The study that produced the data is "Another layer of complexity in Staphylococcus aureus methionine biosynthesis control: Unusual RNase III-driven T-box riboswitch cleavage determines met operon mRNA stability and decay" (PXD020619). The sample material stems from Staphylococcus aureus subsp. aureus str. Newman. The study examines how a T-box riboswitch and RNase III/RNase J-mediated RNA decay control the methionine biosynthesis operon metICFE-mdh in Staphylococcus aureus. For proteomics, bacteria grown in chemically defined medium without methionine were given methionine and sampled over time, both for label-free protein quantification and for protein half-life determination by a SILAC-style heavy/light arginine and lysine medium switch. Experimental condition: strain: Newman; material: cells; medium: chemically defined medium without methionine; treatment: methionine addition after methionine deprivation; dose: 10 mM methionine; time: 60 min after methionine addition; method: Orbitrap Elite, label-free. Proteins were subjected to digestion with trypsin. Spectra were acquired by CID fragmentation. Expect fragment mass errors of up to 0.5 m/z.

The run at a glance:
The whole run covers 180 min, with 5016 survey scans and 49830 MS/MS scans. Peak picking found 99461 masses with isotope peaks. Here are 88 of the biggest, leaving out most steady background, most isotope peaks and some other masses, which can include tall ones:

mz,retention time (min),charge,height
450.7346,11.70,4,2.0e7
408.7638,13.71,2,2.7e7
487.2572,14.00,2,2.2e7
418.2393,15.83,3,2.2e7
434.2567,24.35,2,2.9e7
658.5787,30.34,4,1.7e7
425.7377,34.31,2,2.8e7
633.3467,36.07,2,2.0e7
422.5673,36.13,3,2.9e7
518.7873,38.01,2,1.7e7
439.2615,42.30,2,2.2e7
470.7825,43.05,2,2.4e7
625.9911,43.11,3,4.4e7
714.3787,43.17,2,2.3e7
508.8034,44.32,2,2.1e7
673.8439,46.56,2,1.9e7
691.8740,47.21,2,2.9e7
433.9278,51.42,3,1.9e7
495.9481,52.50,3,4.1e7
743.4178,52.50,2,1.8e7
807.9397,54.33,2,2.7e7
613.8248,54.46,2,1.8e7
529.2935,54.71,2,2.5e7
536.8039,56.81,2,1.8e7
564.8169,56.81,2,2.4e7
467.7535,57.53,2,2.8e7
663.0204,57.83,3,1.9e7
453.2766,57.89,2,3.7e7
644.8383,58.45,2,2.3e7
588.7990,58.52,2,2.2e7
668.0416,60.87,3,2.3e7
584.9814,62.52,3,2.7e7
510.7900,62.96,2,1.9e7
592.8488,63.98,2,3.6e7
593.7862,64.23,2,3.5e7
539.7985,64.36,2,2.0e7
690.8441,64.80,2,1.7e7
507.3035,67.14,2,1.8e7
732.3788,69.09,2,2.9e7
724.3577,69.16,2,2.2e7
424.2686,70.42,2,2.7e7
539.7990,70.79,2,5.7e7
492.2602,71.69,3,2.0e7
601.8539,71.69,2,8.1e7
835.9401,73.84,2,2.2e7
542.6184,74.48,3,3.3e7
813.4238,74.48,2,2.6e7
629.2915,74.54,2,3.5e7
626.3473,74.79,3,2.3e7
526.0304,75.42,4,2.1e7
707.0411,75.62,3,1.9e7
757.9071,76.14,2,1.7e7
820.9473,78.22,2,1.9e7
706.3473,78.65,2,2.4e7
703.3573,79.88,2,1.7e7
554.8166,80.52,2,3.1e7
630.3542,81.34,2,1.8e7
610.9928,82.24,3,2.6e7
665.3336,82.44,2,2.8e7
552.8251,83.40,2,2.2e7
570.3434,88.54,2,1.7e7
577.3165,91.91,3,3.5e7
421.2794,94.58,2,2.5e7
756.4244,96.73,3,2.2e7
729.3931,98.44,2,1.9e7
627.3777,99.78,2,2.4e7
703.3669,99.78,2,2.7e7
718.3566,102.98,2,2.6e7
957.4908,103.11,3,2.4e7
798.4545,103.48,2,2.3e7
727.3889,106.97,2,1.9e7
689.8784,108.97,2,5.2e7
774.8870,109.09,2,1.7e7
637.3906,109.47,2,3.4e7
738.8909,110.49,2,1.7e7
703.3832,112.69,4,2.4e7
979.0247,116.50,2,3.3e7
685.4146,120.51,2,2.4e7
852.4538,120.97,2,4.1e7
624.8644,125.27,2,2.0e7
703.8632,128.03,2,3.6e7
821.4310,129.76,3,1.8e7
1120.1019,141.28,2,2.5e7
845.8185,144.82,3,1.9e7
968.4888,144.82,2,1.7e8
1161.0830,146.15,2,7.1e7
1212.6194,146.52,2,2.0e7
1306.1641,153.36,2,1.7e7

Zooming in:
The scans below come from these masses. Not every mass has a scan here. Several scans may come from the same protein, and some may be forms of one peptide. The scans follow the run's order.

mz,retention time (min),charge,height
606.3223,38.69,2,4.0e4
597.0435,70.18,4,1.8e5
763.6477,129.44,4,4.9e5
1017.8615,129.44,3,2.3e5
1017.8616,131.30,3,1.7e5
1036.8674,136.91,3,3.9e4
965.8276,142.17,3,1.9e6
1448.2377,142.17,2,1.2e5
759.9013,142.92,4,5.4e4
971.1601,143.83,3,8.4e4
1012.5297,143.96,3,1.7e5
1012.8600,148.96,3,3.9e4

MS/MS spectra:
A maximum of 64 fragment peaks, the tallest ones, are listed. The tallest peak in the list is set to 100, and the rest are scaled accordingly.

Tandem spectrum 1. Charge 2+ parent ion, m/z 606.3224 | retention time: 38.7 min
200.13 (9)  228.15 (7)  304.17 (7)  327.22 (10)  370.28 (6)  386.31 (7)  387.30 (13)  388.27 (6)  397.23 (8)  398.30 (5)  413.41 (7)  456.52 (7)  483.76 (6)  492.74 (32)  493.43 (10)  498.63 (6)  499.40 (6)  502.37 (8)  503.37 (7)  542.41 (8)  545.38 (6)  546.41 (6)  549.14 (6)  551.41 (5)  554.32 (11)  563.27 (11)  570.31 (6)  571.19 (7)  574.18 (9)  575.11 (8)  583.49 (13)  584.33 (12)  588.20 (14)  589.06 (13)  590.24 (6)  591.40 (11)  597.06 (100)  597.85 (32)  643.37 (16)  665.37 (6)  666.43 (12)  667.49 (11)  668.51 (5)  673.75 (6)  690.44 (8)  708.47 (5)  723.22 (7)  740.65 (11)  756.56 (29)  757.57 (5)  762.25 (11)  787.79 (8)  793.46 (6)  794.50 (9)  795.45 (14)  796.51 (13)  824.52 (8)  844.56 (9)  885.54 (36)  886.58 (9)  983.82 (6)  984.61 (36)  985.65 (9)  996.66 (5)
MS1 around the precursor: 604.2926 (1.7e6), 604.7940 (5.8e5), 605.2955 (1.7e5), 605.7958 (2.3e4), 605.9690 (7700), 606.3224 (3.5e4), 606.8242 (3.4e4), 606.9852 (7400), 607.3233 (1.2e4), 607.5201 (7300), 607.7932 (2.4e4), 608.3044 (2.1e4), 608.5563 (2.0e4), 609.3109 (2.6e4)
Best hit: NIVELTETHR
Confidence: high
Source protein: Na+/H+ antiporter (nhaK_2, A0A8G2I1Y4)
Fragment assignments:
  200.13 a2
  228.15 b2
  327.22 b3
  413.41 y3
  492.74 y8^2
  542.41 y4
  551.41 b5-H2O
  597.06 precursor-H2O^2
  643.37 y5
  756.56 y6
  757.57 y6 13C
  885.54 y7
  886.58 y7 13C
  984.61 y8
  985.65 y8 13C

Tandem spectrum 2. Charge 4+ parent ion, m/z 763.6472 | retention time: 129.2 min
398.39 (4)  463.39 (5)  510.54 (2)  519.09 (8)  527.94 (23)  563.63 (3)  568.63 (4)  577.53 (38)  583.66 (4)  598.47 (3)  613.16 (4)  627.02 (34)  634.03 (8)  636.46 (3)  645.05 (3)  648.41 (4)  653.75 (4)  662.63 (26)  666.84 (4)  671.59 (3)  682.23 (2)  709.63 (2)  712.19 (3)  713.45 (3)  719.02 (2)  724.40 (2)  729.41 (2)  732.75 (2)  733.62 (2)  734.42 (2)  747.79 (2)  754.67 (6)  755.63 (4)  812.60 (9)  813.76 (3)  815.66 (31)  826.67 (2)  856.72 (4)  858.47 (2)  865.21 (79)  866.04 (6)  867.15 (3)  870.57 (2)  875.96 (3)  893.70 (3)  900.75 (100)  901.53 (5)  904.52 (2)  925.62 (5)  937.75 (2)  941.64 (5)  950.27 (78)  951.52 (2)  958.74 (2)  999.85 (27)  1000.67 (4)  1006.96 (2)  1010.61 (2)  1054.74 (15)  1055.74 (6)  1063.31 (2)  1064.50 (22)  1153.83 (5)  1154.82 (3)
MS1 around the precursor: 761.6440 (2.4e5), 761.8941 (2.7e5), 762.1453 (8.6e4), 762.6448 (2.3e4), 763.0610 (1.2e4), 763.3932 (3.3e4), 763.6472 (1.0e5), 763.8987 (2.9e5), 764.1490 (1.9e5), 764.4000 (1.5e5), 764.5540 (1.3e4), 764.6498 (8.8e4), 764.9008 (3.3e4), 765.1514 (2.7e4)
Best hit: RIQEVEGLEVVAVNDLTDDDM[Oxidation]LAHLLK
Confidence: high
Source protein: Glyceraldehyde-3-phosphate dehydrogenase (gapA, P0A038)
Fragment assignments:
  398.39 b3
  510.54 y4
  527.94 b9^2
  627.02 b11^2
  662.63 b12^2
  712.19 b13^2
  812.60 b7
  813.76 b7 13C
  815.66 y14^2
  826.67 b15^2
  865.21 y15^2
  900.75 y16^2
  925.62 b8
  950.27 y17^2
  999.85 y18^2
  1054.74 b9
  1055.74 b9 13C
  1064.50 y19^2
  1153.83 b10
  1154.82 b10 13C

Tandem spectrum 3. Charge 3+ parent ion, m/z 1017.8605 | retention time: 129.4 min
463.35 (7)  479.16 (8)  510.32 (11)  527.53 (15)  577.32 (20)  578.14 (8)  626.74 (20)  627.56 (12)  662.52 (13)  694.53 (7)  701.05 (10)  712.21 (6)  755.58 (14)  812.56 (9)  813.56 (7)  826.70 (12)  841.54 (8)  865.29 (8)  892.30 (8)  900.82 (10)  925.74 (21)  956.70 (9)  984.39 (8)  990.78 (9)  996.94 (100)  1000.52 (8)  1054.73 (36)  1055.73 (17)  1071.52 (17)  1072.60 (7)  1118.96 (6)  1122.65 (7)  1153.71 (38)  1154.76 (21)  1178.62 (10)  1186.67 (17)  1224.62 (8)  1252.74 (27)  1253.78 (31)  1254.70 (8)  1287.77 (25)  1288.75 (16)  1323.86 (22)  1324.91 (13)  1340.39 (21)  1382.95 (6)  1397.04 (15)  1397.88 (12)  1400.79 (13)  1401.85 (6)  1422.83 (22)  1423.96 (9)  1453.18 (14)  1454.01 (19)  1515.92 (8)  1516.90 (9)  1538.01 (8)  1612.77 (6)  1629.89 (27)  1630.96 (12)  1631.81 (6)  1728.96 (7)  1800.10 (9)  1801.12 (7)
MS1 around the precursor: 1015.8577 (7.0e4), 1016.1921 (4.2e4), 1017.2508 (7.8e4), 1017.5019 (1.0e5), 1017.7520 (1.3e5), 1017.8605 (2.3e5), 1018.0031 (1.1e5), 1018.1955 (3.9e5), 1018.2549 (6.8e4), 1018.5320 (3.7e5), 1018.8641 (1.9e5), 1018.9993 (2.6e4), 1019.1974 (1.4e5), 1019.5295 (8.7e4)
Same neutral mass as scan 2, in a different charge state and at about the same time. Shared peaks include scan 2's b8, b9, b10, b12^2, b13^2, b15^2, y15^2 and y16^2.
Best hit: RIQEVEGLEVVAVNDLTDDDM[Oxidation]LAHLLK
Confidence: very high
Source protein: Glyceraldehyde-3-phosphate dehydrogenase (gapA, P0A038)
Fragment assignments:
  463.35 b8^2
  479.16 y8^2
  510.32 y4 or b4-NH3
  527.53 b4
  577.32 y15^3 or b10^2
  662.52 b12^2
  694.53 y6
  701.05 y12^2
  712.21 b13^2
  755.58 b6
  812.56 b7
  826.70 b15^2
  841.54 y7
  865.29 y15^2
  900.82 y16^2
  925.74 b8
  956.70 y8
  1054.73 b9
  1055.73 b9 13C
  1071.52 y9
  1072.60 y9 13C
  1153.71 b10
  1154.76 b10 13C
  1186.67 y10
  1252.74 b11
  1287.77 y11
  1288.75 y11 13C
  1323.86 b12
  1324.91 b12 13C
  1340.39 b24^2
  1397.04 b25^2
  1400.79 y12
  1401.85 y12 13C
  1422.83 b13
  1423.96 b13 13C
  1453.18 b26^2
  1515.92 y13
  1516.90 y13 13C
  1612.77 y14-NH3
  1629.89 y14
  1630.96 y14 13C
  1728.96 y15
  1800.10 y16
  1801.12 y16 13C

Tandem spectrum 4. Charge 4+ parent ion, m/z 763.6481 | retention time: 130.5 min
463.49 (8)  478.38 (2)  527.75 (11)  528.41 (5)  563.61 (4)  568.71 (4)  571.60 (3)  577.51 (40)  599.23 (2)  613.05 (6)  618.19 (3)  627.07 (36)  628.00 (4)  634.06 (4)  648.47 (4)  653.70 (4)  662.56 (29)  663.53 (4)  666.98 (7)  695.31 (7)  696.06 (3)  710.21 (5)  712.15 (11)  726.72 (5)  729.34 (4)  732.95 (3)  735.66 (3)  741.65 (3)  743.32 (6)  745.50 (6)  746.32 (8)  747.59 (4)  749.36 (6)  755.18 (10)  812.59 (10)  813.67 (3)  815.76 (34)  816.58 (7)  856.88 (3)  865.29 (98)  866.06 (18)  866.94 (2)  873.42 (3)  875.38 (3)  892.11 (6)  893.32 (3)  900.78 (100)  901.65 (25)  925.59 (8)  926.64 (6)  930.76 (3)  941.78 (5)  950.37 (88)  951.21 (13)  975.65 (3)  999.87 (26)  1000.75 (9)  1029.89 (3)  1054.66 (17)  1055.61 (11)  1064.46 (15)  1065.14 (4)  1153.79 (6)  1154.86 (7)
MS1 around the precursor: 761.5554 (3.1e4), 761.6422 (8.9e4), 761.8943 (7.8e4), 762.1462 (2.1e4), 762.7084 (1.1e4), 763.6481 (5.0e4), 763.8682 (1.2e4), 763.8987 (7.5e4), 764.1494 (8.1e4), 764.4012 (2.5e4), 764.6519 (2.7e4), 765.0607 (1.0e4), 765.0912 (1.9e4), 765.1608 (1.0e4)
The same precursor as scan 2. The peaks in common include scan 2's b12^2, b13^2, y14^2, y15^2, y16^2, y17^2, y18^2 and y19^2.
Best hit: RIQEVEGLEVVAVNDLTDDDM[Oxidation]LAHLLK
Confidence: high
Source protein: Glyceraldehyde-3-phosphate dehydrogenase (gapA, P0A038)
Fragment assignments:
  463.49 b8^2
  627.07 b11^2
  662.56 b12^2
  712.15 b13^2
  812.59 b7
  813.67 b7 13C
  815.76 y14^2
  865.29 y15^2
  900.78 y16^2
  925.59 b8
  950.37 y17^2
  999.87 y18^2
  1054.66 b9
  1055.61 b9 13C
  1064.46 y19^2
  1153.79 b10

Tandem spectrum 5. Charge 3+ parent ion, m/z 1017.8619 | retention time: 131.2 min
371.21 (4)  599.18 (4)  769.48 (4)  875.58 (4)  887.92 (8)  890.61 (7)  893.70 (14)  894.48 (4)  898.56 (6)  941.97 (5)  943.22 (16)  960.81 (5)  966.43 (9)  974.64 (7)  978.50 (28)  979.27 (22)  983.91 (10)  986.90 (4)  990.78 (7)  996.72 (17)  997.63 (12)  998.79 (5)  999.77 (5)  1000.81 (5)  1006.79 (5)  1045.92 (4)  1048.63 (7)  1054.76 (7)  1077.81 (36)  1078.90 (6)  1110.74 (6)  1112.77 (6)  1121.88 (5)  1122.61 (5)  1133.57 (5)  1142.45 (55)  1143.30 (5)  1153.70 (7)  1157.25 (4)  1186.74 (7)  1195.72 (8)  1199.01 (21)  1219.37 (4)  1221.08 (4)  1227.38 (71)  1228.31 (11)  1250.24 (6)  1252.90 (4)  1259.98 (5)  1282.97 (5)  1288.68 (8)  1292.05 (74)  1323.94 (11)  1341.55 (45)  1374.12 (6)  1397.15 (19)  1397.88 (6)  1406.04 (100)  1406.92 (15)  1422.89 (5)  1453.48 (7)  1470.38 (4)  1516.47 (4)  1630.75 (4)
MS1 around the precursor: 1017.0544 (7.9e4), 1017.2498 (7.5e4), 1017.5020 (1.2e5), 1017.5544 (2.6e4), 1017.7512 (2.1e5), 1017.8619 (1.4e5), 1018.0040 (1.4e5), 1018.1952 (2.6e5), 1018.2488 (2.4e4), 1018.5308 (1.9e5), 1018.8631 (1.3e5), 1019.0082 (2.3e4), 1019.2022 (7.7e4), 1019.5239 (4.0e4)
Best hit: unassigned

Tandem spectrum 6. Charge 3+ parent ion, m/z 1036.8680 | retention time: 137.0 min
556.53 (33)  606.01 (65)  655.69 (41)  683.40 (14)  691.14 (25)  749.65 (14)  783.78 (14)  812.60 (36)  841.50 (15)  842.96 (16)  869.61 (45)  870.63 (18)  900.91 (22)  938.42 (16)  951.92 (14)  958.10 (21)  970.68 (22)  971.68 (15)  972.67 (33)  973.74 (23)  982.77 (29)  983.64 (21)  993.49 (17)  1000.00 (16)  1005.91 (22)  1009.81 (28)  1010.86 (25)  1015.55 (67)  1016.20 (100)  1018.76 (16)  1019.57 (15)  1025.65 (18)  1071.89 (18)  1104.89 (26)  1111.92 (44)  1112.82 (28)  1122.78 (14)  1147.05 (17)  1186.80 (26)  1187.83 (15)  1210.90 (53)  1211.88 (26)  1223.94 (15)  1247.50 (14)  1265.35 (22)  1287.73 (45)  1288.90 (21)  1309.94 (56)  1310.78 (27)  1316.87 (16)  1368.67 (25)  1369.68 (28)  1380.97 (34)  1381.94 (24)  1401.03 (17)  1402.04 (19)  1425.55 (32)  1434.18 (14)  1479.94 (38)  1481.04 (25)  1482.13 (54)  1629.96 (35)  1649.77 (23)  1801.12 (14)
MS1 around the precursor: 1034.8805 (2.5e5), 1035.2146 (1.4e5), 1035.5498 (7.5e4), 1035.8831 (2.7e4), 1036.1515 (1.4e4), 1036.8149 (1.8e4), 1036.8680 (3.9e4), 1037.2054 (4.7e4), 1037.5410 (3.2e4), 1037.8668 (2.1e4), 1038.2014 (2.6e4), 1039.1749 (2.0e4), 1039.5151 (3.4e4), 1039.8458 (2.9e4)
Relative to scan 4, the neutral mass is about 57.02 Da heavier. Shared peaks include scan 4's y16^2 and y18^2. Shifted by that mass, divided by the ion's charge: that scan's b7 to 869.61, b8 to 982.77, b10 to 1210.90, b11^2 to 655.69, b12^2 to 691.14.
Best hit: [Carbamidomethyl]-RIQEVEGLEVVAVNDLTDDDM[Oxidation]LAHLLK
Confidence: moderate
Alternatives: RIQE[Carbamidomethyl]VEGLEVVAVNDLTDDDM[Oxidation]LAHLLK [very low]
Too few site-determining ions to place the modification firmly.
Source protein: Glyceraldehyde-3-phosphate dehydrogenase (gapA, P0A038), if the peptide is right
Fragment assignments (top candidate):
  556.53 b9^2 or a4
  606.01 b10^2
  655.69 b11^2
  691.14 b12^2
  749.65 y13-H2O^2
  812.60 b6
  869.61 b7
  870.63 b7 13C
  900.91 y16^2
  982.77 b8
  983.64 b8 13C
  1000.00 y18^2
  1071.89 y9
  1111.92 b9 or y20-H2O^2
  1186.80 y10
  1187.83 y10 13C
  1210.90 b10
  1211.88 b10 13C
  1287.73 y11
  1288.90 y11 13C
  1309.94 b11
  1310.78 b11 13C
  1380.97 b12
  1381.94 b12 13C
  1401.03 y12
  1402.04 y12 13C
  1425.55 b25^2
  1479.94 b13
  1481.04 b13 13C
  1482.13 b26^2
  1629.96 y14

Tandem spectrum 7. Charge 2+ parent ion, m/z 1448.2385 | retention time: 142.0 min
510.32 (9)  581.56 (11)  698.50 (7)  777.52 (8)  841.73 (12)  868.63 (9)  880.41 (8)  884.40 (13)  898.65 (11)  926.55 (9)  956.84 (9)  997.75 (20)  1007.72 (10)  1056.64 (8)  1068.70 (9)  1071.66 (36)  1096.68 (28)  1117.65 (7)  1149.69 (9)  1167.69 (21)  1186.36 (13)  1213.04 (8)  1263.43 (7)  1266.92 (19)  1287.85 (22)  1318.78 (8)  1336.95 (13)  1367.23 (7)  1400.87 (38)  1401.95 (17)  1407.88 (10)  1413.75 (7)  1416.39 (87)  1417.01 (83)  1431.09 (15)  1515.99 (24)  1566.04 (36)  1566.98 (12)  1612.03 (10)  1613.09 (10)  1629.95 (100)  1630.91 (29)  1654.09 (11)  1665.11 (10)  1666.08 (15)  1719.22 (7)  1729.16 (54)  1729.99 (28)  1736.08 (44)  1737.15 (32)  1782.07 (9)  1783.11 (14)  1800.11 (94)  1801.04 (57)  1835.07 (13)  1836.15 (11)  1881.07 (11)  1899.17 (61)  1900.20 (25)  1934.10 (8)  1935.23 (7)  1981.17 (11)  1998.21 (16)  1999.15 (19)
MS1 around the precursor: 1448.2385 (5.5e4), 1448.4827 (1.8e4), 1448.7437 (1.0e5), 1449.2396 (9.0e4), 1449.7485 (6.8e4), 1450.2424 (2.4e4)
Relative to scan 3, the neutral mass is about 156.10 Da lighter. The peaks in common include that scan's y8, y9, y11, y12, y13, y14, y15 and y16. Moved by the same mass: scan 3's b9 to 898.65 (b8 here), b10 to 997.75 (b9 here), b11 to 1096.68 (b10 here), b12 to 1167.69 (b11 here), b13 to 1266.92 (b12 here).
Best hit: IQEVEGLEVVAVNDLTDDDM[Oxidation]LAHLLK
Confidence: very high
Source protein: Glyceraldehyde-3-phosphate dehydrogenase (gapA, P0A038)
Fragment assignments:
  581.56 y5
  841.73 y7
  898.65 b8
  956.84 y8
  997.75 b9
  1068.70 a10
  1071.66 y9
  1096.68 b10
  1167.69 b11
  1263.43 y23^2
  1266.92 b12
  1287.85 y11
  1400.87 y12
  1401.95 y12 13C
  1515.99 y13
  1612.03 y14-H2O
  1613.09 y14-H2O 13C
  1629.95 y14
  1630.91 y14 13C
  1729.16 y15
  1729.99 y15 13C
  1782.07 y16-H2O
  1783.11 y16-NH3
  1800.11 y16
  1801.04 y16 13C
  1881.07 y17-H2O
  1899.17 y17
  1900.20 y17 13C
  1981.17 y18-NH3
  1998.21 y18
  1999.15 y18 13C

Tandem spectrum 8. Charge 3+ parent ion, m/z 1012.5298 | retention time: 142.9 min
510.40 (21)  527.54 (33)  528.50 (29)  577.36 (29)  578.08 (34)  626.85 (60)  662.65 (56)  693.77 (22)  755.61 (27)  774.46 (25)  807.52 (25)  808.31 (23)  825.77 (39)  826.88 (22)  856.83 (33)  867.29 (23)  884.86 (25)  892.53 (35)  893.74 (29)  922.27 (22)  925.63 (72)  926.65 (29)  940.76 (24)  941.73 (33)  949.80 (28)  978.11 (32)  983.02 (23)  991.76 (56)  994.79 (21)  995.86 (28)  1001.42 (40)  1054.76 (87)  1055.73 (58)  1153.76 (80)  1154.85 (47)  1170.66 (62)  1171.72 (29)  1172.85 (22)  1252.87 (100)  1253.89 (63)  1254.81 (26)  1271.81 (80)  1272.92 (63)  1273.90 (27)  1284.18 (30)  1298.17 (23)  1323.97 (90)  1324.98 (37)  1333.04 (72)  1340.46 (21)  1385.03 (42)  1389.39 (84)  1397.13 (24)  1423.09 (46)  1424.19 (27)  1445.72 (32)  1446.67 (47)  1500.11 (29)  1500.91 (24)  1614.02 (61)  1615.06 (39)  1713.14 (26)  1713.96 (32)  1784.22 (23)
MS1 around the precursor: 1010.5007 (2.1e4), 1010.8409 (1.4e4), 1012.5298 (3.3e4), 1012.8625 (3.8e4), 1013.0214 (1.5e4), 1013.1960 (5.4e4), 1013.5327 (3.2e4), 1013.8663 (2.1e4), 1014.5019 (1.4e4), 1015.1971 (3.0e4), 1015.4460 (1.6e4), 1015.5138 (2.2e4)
Against scan 3, the neutral mass is about 15.99 Da lighter. The peaks in common include scan 3's b6, b8, b9, b10, b11, b12, b12^2 and b13. Moved by the same mass: that scan's y7 to 825.77, y8 to 940.76, y10 to 1170.66, y11 to 1271.81, y12 to 1385.03.
Best hit: RIQEVEGLEVVAVNDLTDDDMLAHLLK
Confidence: very high
Source protein: Glyceraldehyde-3-phosphate dehydrogenase (gapA, P0A038)
Fragment assignments:
  510.40 y4 or b4-NH3
  527.54 b4
  662.65 b12^2
  755.61 b6
  807.52 y14^2
  825.77 y7
  892.53 y16^2
  925.63 b8
  926.65 b8 13C
  940.76 y8
  1054.76 b9
  1153.76 b10
  1154.85 b10 13C
  1170.66 y10
  1252.87 b11
  1253.89 b11 13C
  1271.81 y11
  1272.92 y11 13C
  1323.97 b12
  1324.98 b12 13C
  1385.03 y12
  1423.09 b13
  1424.19 b13 13C
  1445.72 b26^2
  1500.11 y13
  1500.91 y13 13C
  1614.02 y14
  1615.06 y14 13C
  1713.14 y15
  1713.96 y15 13C
  1784.22 y16

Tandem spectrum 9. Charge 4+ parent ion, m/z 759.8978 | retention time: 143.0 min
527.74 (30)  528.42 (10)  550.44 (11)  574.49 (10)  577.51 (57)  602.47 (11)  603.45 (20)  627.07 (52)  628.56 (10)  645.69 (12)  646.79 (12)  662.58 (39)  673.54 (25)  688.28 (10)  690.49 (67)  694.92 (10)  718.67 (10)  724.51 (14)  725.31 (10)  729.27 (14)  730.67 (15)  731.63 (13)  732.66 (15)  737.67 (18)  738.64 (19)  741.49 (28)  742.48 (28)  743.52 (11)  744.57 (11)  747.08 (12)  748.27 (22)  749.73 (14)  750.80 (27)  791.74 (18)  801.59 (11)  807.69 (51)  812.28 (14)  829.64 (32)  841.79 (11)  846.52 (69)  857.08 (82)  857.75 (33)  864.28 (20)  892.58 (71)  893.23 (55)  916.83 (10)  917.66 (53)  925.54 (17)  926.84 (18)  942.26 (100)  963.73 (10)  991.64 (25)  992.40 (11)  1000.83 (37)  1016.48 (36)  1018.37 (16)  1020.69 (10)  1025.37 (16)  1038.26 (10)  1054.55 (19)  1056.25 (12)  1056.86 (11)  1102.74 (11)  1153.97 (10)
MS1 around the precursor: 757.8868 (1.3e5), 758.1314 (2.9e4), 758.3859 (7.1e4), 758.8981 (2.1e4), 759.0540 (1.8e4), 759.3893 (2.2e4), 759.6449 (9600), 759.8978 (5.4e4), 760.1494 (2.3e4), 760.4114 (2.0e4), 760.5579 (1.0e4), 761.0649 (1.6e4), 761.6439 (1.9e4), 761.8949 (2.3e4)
Best hit: RIQEVEGLEVVAVNDLTDDDMLAHLLK with an M+1 precursor
Confidence: high
Source protein: Glyceraldehyde-3-phosphate dehydrogenase (gapA, P0A038)
Fragment assignments:
  577.51 b10^2
  627.07 b11^2
  662.58 b12^2
  807.69 y14^2
  812.28 b7
  857.08 y15^2
  892.58 y16^2
  925.54 b8
  942.26 y17^2
  1054.55 b9
  1056.25 y19^2

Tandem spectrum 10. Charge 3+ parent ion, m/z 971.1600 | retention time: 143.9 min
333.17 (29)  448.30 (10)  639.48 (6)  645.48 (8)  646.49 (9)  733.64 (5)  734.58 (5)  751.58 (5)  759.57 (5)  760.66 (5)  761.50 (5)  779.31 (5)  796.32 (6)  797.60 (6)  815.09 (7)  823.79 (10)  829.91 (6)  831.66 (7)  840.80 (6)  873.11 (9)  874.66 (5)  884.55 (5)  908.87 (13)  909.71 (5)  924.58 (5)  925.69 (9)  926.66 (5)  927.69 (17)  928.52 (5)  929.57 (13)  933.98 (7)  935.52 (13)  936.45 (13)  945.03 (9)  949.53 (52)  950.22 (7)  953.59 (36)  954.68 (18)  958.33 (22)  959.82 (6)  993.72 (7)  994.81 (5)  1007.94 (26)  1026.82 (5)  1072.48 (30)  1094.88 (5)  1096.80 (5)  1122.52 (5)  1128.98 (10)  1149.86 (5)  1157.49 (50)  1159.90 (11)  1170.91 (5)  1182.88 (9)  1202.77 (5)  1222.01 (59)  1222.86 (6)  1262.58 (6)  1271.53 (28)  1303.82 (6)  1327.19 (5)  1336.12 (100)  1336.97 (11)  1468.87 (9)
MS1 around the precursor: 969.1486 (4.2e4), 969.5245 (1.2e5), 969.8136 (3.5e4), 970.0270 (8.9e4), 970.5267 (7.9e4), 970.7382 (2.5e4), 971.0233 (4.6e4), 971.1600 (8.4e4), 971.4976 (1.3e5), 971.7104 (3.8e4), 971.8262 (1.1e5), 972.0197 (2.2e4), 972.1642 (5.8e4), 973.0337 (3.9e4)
Best hit: IQEVEGLEVVAVNDLTDDDM[Oxidation]LAH[Oxidation]LLK
Confidence: moderate
Source protein: Glyceraldehyde-3-phosphate dehydrogenase (gapA, P0A038), if the peptide is right
Fragment assignments:
  823.79 y14^2
  873.11 y15^2
  908.87 y16^2
  927.69 y25-H2O^3
  958.33 y17^2
  1007.94 y18^2
  1072.48 y19^2
  1128.98 y20^2
  1157.49 y21^2
  1222.01 y22^2
  1271.53 y23^2
  1303.82 y11
  1336.12 y24^2

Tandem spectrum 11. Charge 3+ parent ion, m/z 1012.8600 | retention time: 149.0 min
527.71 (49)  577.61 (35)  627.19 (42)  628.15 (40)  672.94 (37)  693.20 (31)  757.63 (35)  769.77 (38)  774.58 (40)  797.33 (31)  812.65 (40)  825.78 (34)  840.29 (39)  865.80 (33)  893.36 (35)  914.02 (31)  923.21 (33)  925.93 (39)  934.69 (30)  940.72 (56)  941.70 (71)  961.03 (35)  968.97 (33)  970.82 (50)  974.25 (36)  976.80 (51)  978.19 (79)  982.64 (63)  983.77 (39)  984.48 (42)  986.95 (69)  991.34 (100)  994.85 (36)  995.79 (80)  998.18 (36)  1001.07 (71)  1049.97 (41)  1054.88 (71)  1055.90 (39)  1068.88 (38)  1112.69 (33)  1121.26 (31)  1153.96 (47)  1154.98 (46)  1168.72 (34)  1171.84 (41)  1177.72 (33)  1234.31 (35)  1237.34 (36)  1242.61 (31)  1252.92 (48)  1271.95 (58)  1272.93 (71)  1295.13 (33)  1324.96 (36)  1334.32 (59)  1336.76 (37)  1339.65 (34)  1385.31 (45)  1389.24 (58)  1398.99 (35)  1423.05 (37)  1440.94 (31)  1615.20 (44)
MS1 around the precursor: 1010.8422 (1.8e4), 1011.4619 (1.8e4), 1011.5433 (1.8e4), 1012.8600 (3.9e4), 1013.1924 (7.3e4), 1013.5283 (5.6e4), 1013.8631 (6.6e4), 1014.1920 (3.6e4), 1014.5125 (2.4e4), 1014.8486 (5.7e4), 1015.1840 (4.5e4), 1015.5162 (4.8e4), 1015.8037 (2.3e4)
Compared with scan 8, this peptide measures about 0.99 Da heavier. The peaks in common include scan 8's b8, b9, b10, b11, b13, y7, y8 and y11.
Best hit: RIQEVEGLEVVAVN[Deamidated]DLTDDDMLAHLLK
Confidence: low
Alternatives: RIQEVEGLEVVAVNDLTDDDMLAHLLK with an M+1 precursor [very low]; RIQ[Deamidated]EVEGLEVVAVNDLTDDDMLAHLLK [very low]
Source protein: Glyceraldehyde-3-phosphate dehydrogenase (gapA, P0A038), if the peptide is right
Fragment assignments (top candidate):
  527.71 b4
  577.61 b10^2
  627.19 b11^2
  769.77 b14^2
  812.65 b7
  825.78 y7
  893.36 y16^2
  925.93 b8
  940.72 y8
  1054.88 b9
  1153.96 b10
  1252.92 b11
  1271.95 y11
  1423.05 b13
  1440.94 y26^2
  1615.20 y14

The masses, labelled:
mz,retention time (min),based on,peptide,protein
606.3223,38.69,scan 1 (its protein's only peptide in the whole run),NIVELTETHR,Na+/H+ antiporter (A0A8G2I1Y4) (rests on one peptide)
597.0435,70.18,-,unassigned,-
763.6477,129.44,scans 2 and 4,RIQEVEGLEVVAVNDLTDDDM[Oxidation]LAHLLK,gapA
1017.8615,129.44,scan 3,RIQEVEGLEVVAVNDLTDDDM[Oxidation]LAHLLK,gapA
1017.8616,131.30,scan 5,unassigned,-
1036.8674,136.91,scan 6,[Carbamidomethyl]-RIQEVEGLEVVAVNDLTDDDM[Oxidation]LAHLLK (uncertain),"gapA, if the peptide is right"
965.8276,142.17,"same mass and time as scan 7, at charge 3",IQEVEGLEVVAVNDLTDDDM[Oxidation]LAHLLK,gapA
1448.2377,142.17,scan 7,IQEVEGLEVVAVNDLTDDDM[Oxidation]LAHLLK,gapA
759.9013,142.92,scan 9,RIQEVEGLEVVAVNDLTDDDMLAHLLK with an M+1 precursor,gapA
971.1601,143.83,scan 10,IQEVEGLEVVAVNDLTDDDM[Oxidation]LAH[Oxidation]LLK (uncertain),"gapA, if the peptide is right"
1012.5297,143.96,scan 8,RIQEVEGLEVVAVNDLTDDDMLAHLLK,gapA
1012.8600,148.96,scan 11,RIQEVEGLEVVAVN[Deamidated]DLTDDDMLAHLLK (uncertain),"gapA, if the peptide is right"

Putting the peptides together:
- Scans 2, 3, 4, 7, 8 and 9: 2 peptides of Glyceraldehyde-3-phosphate dehydrogenase (gapA, P0A038). These scans cover residues 20-46 of its 336 residues. Scans 6, 10 and 11 may belong here too.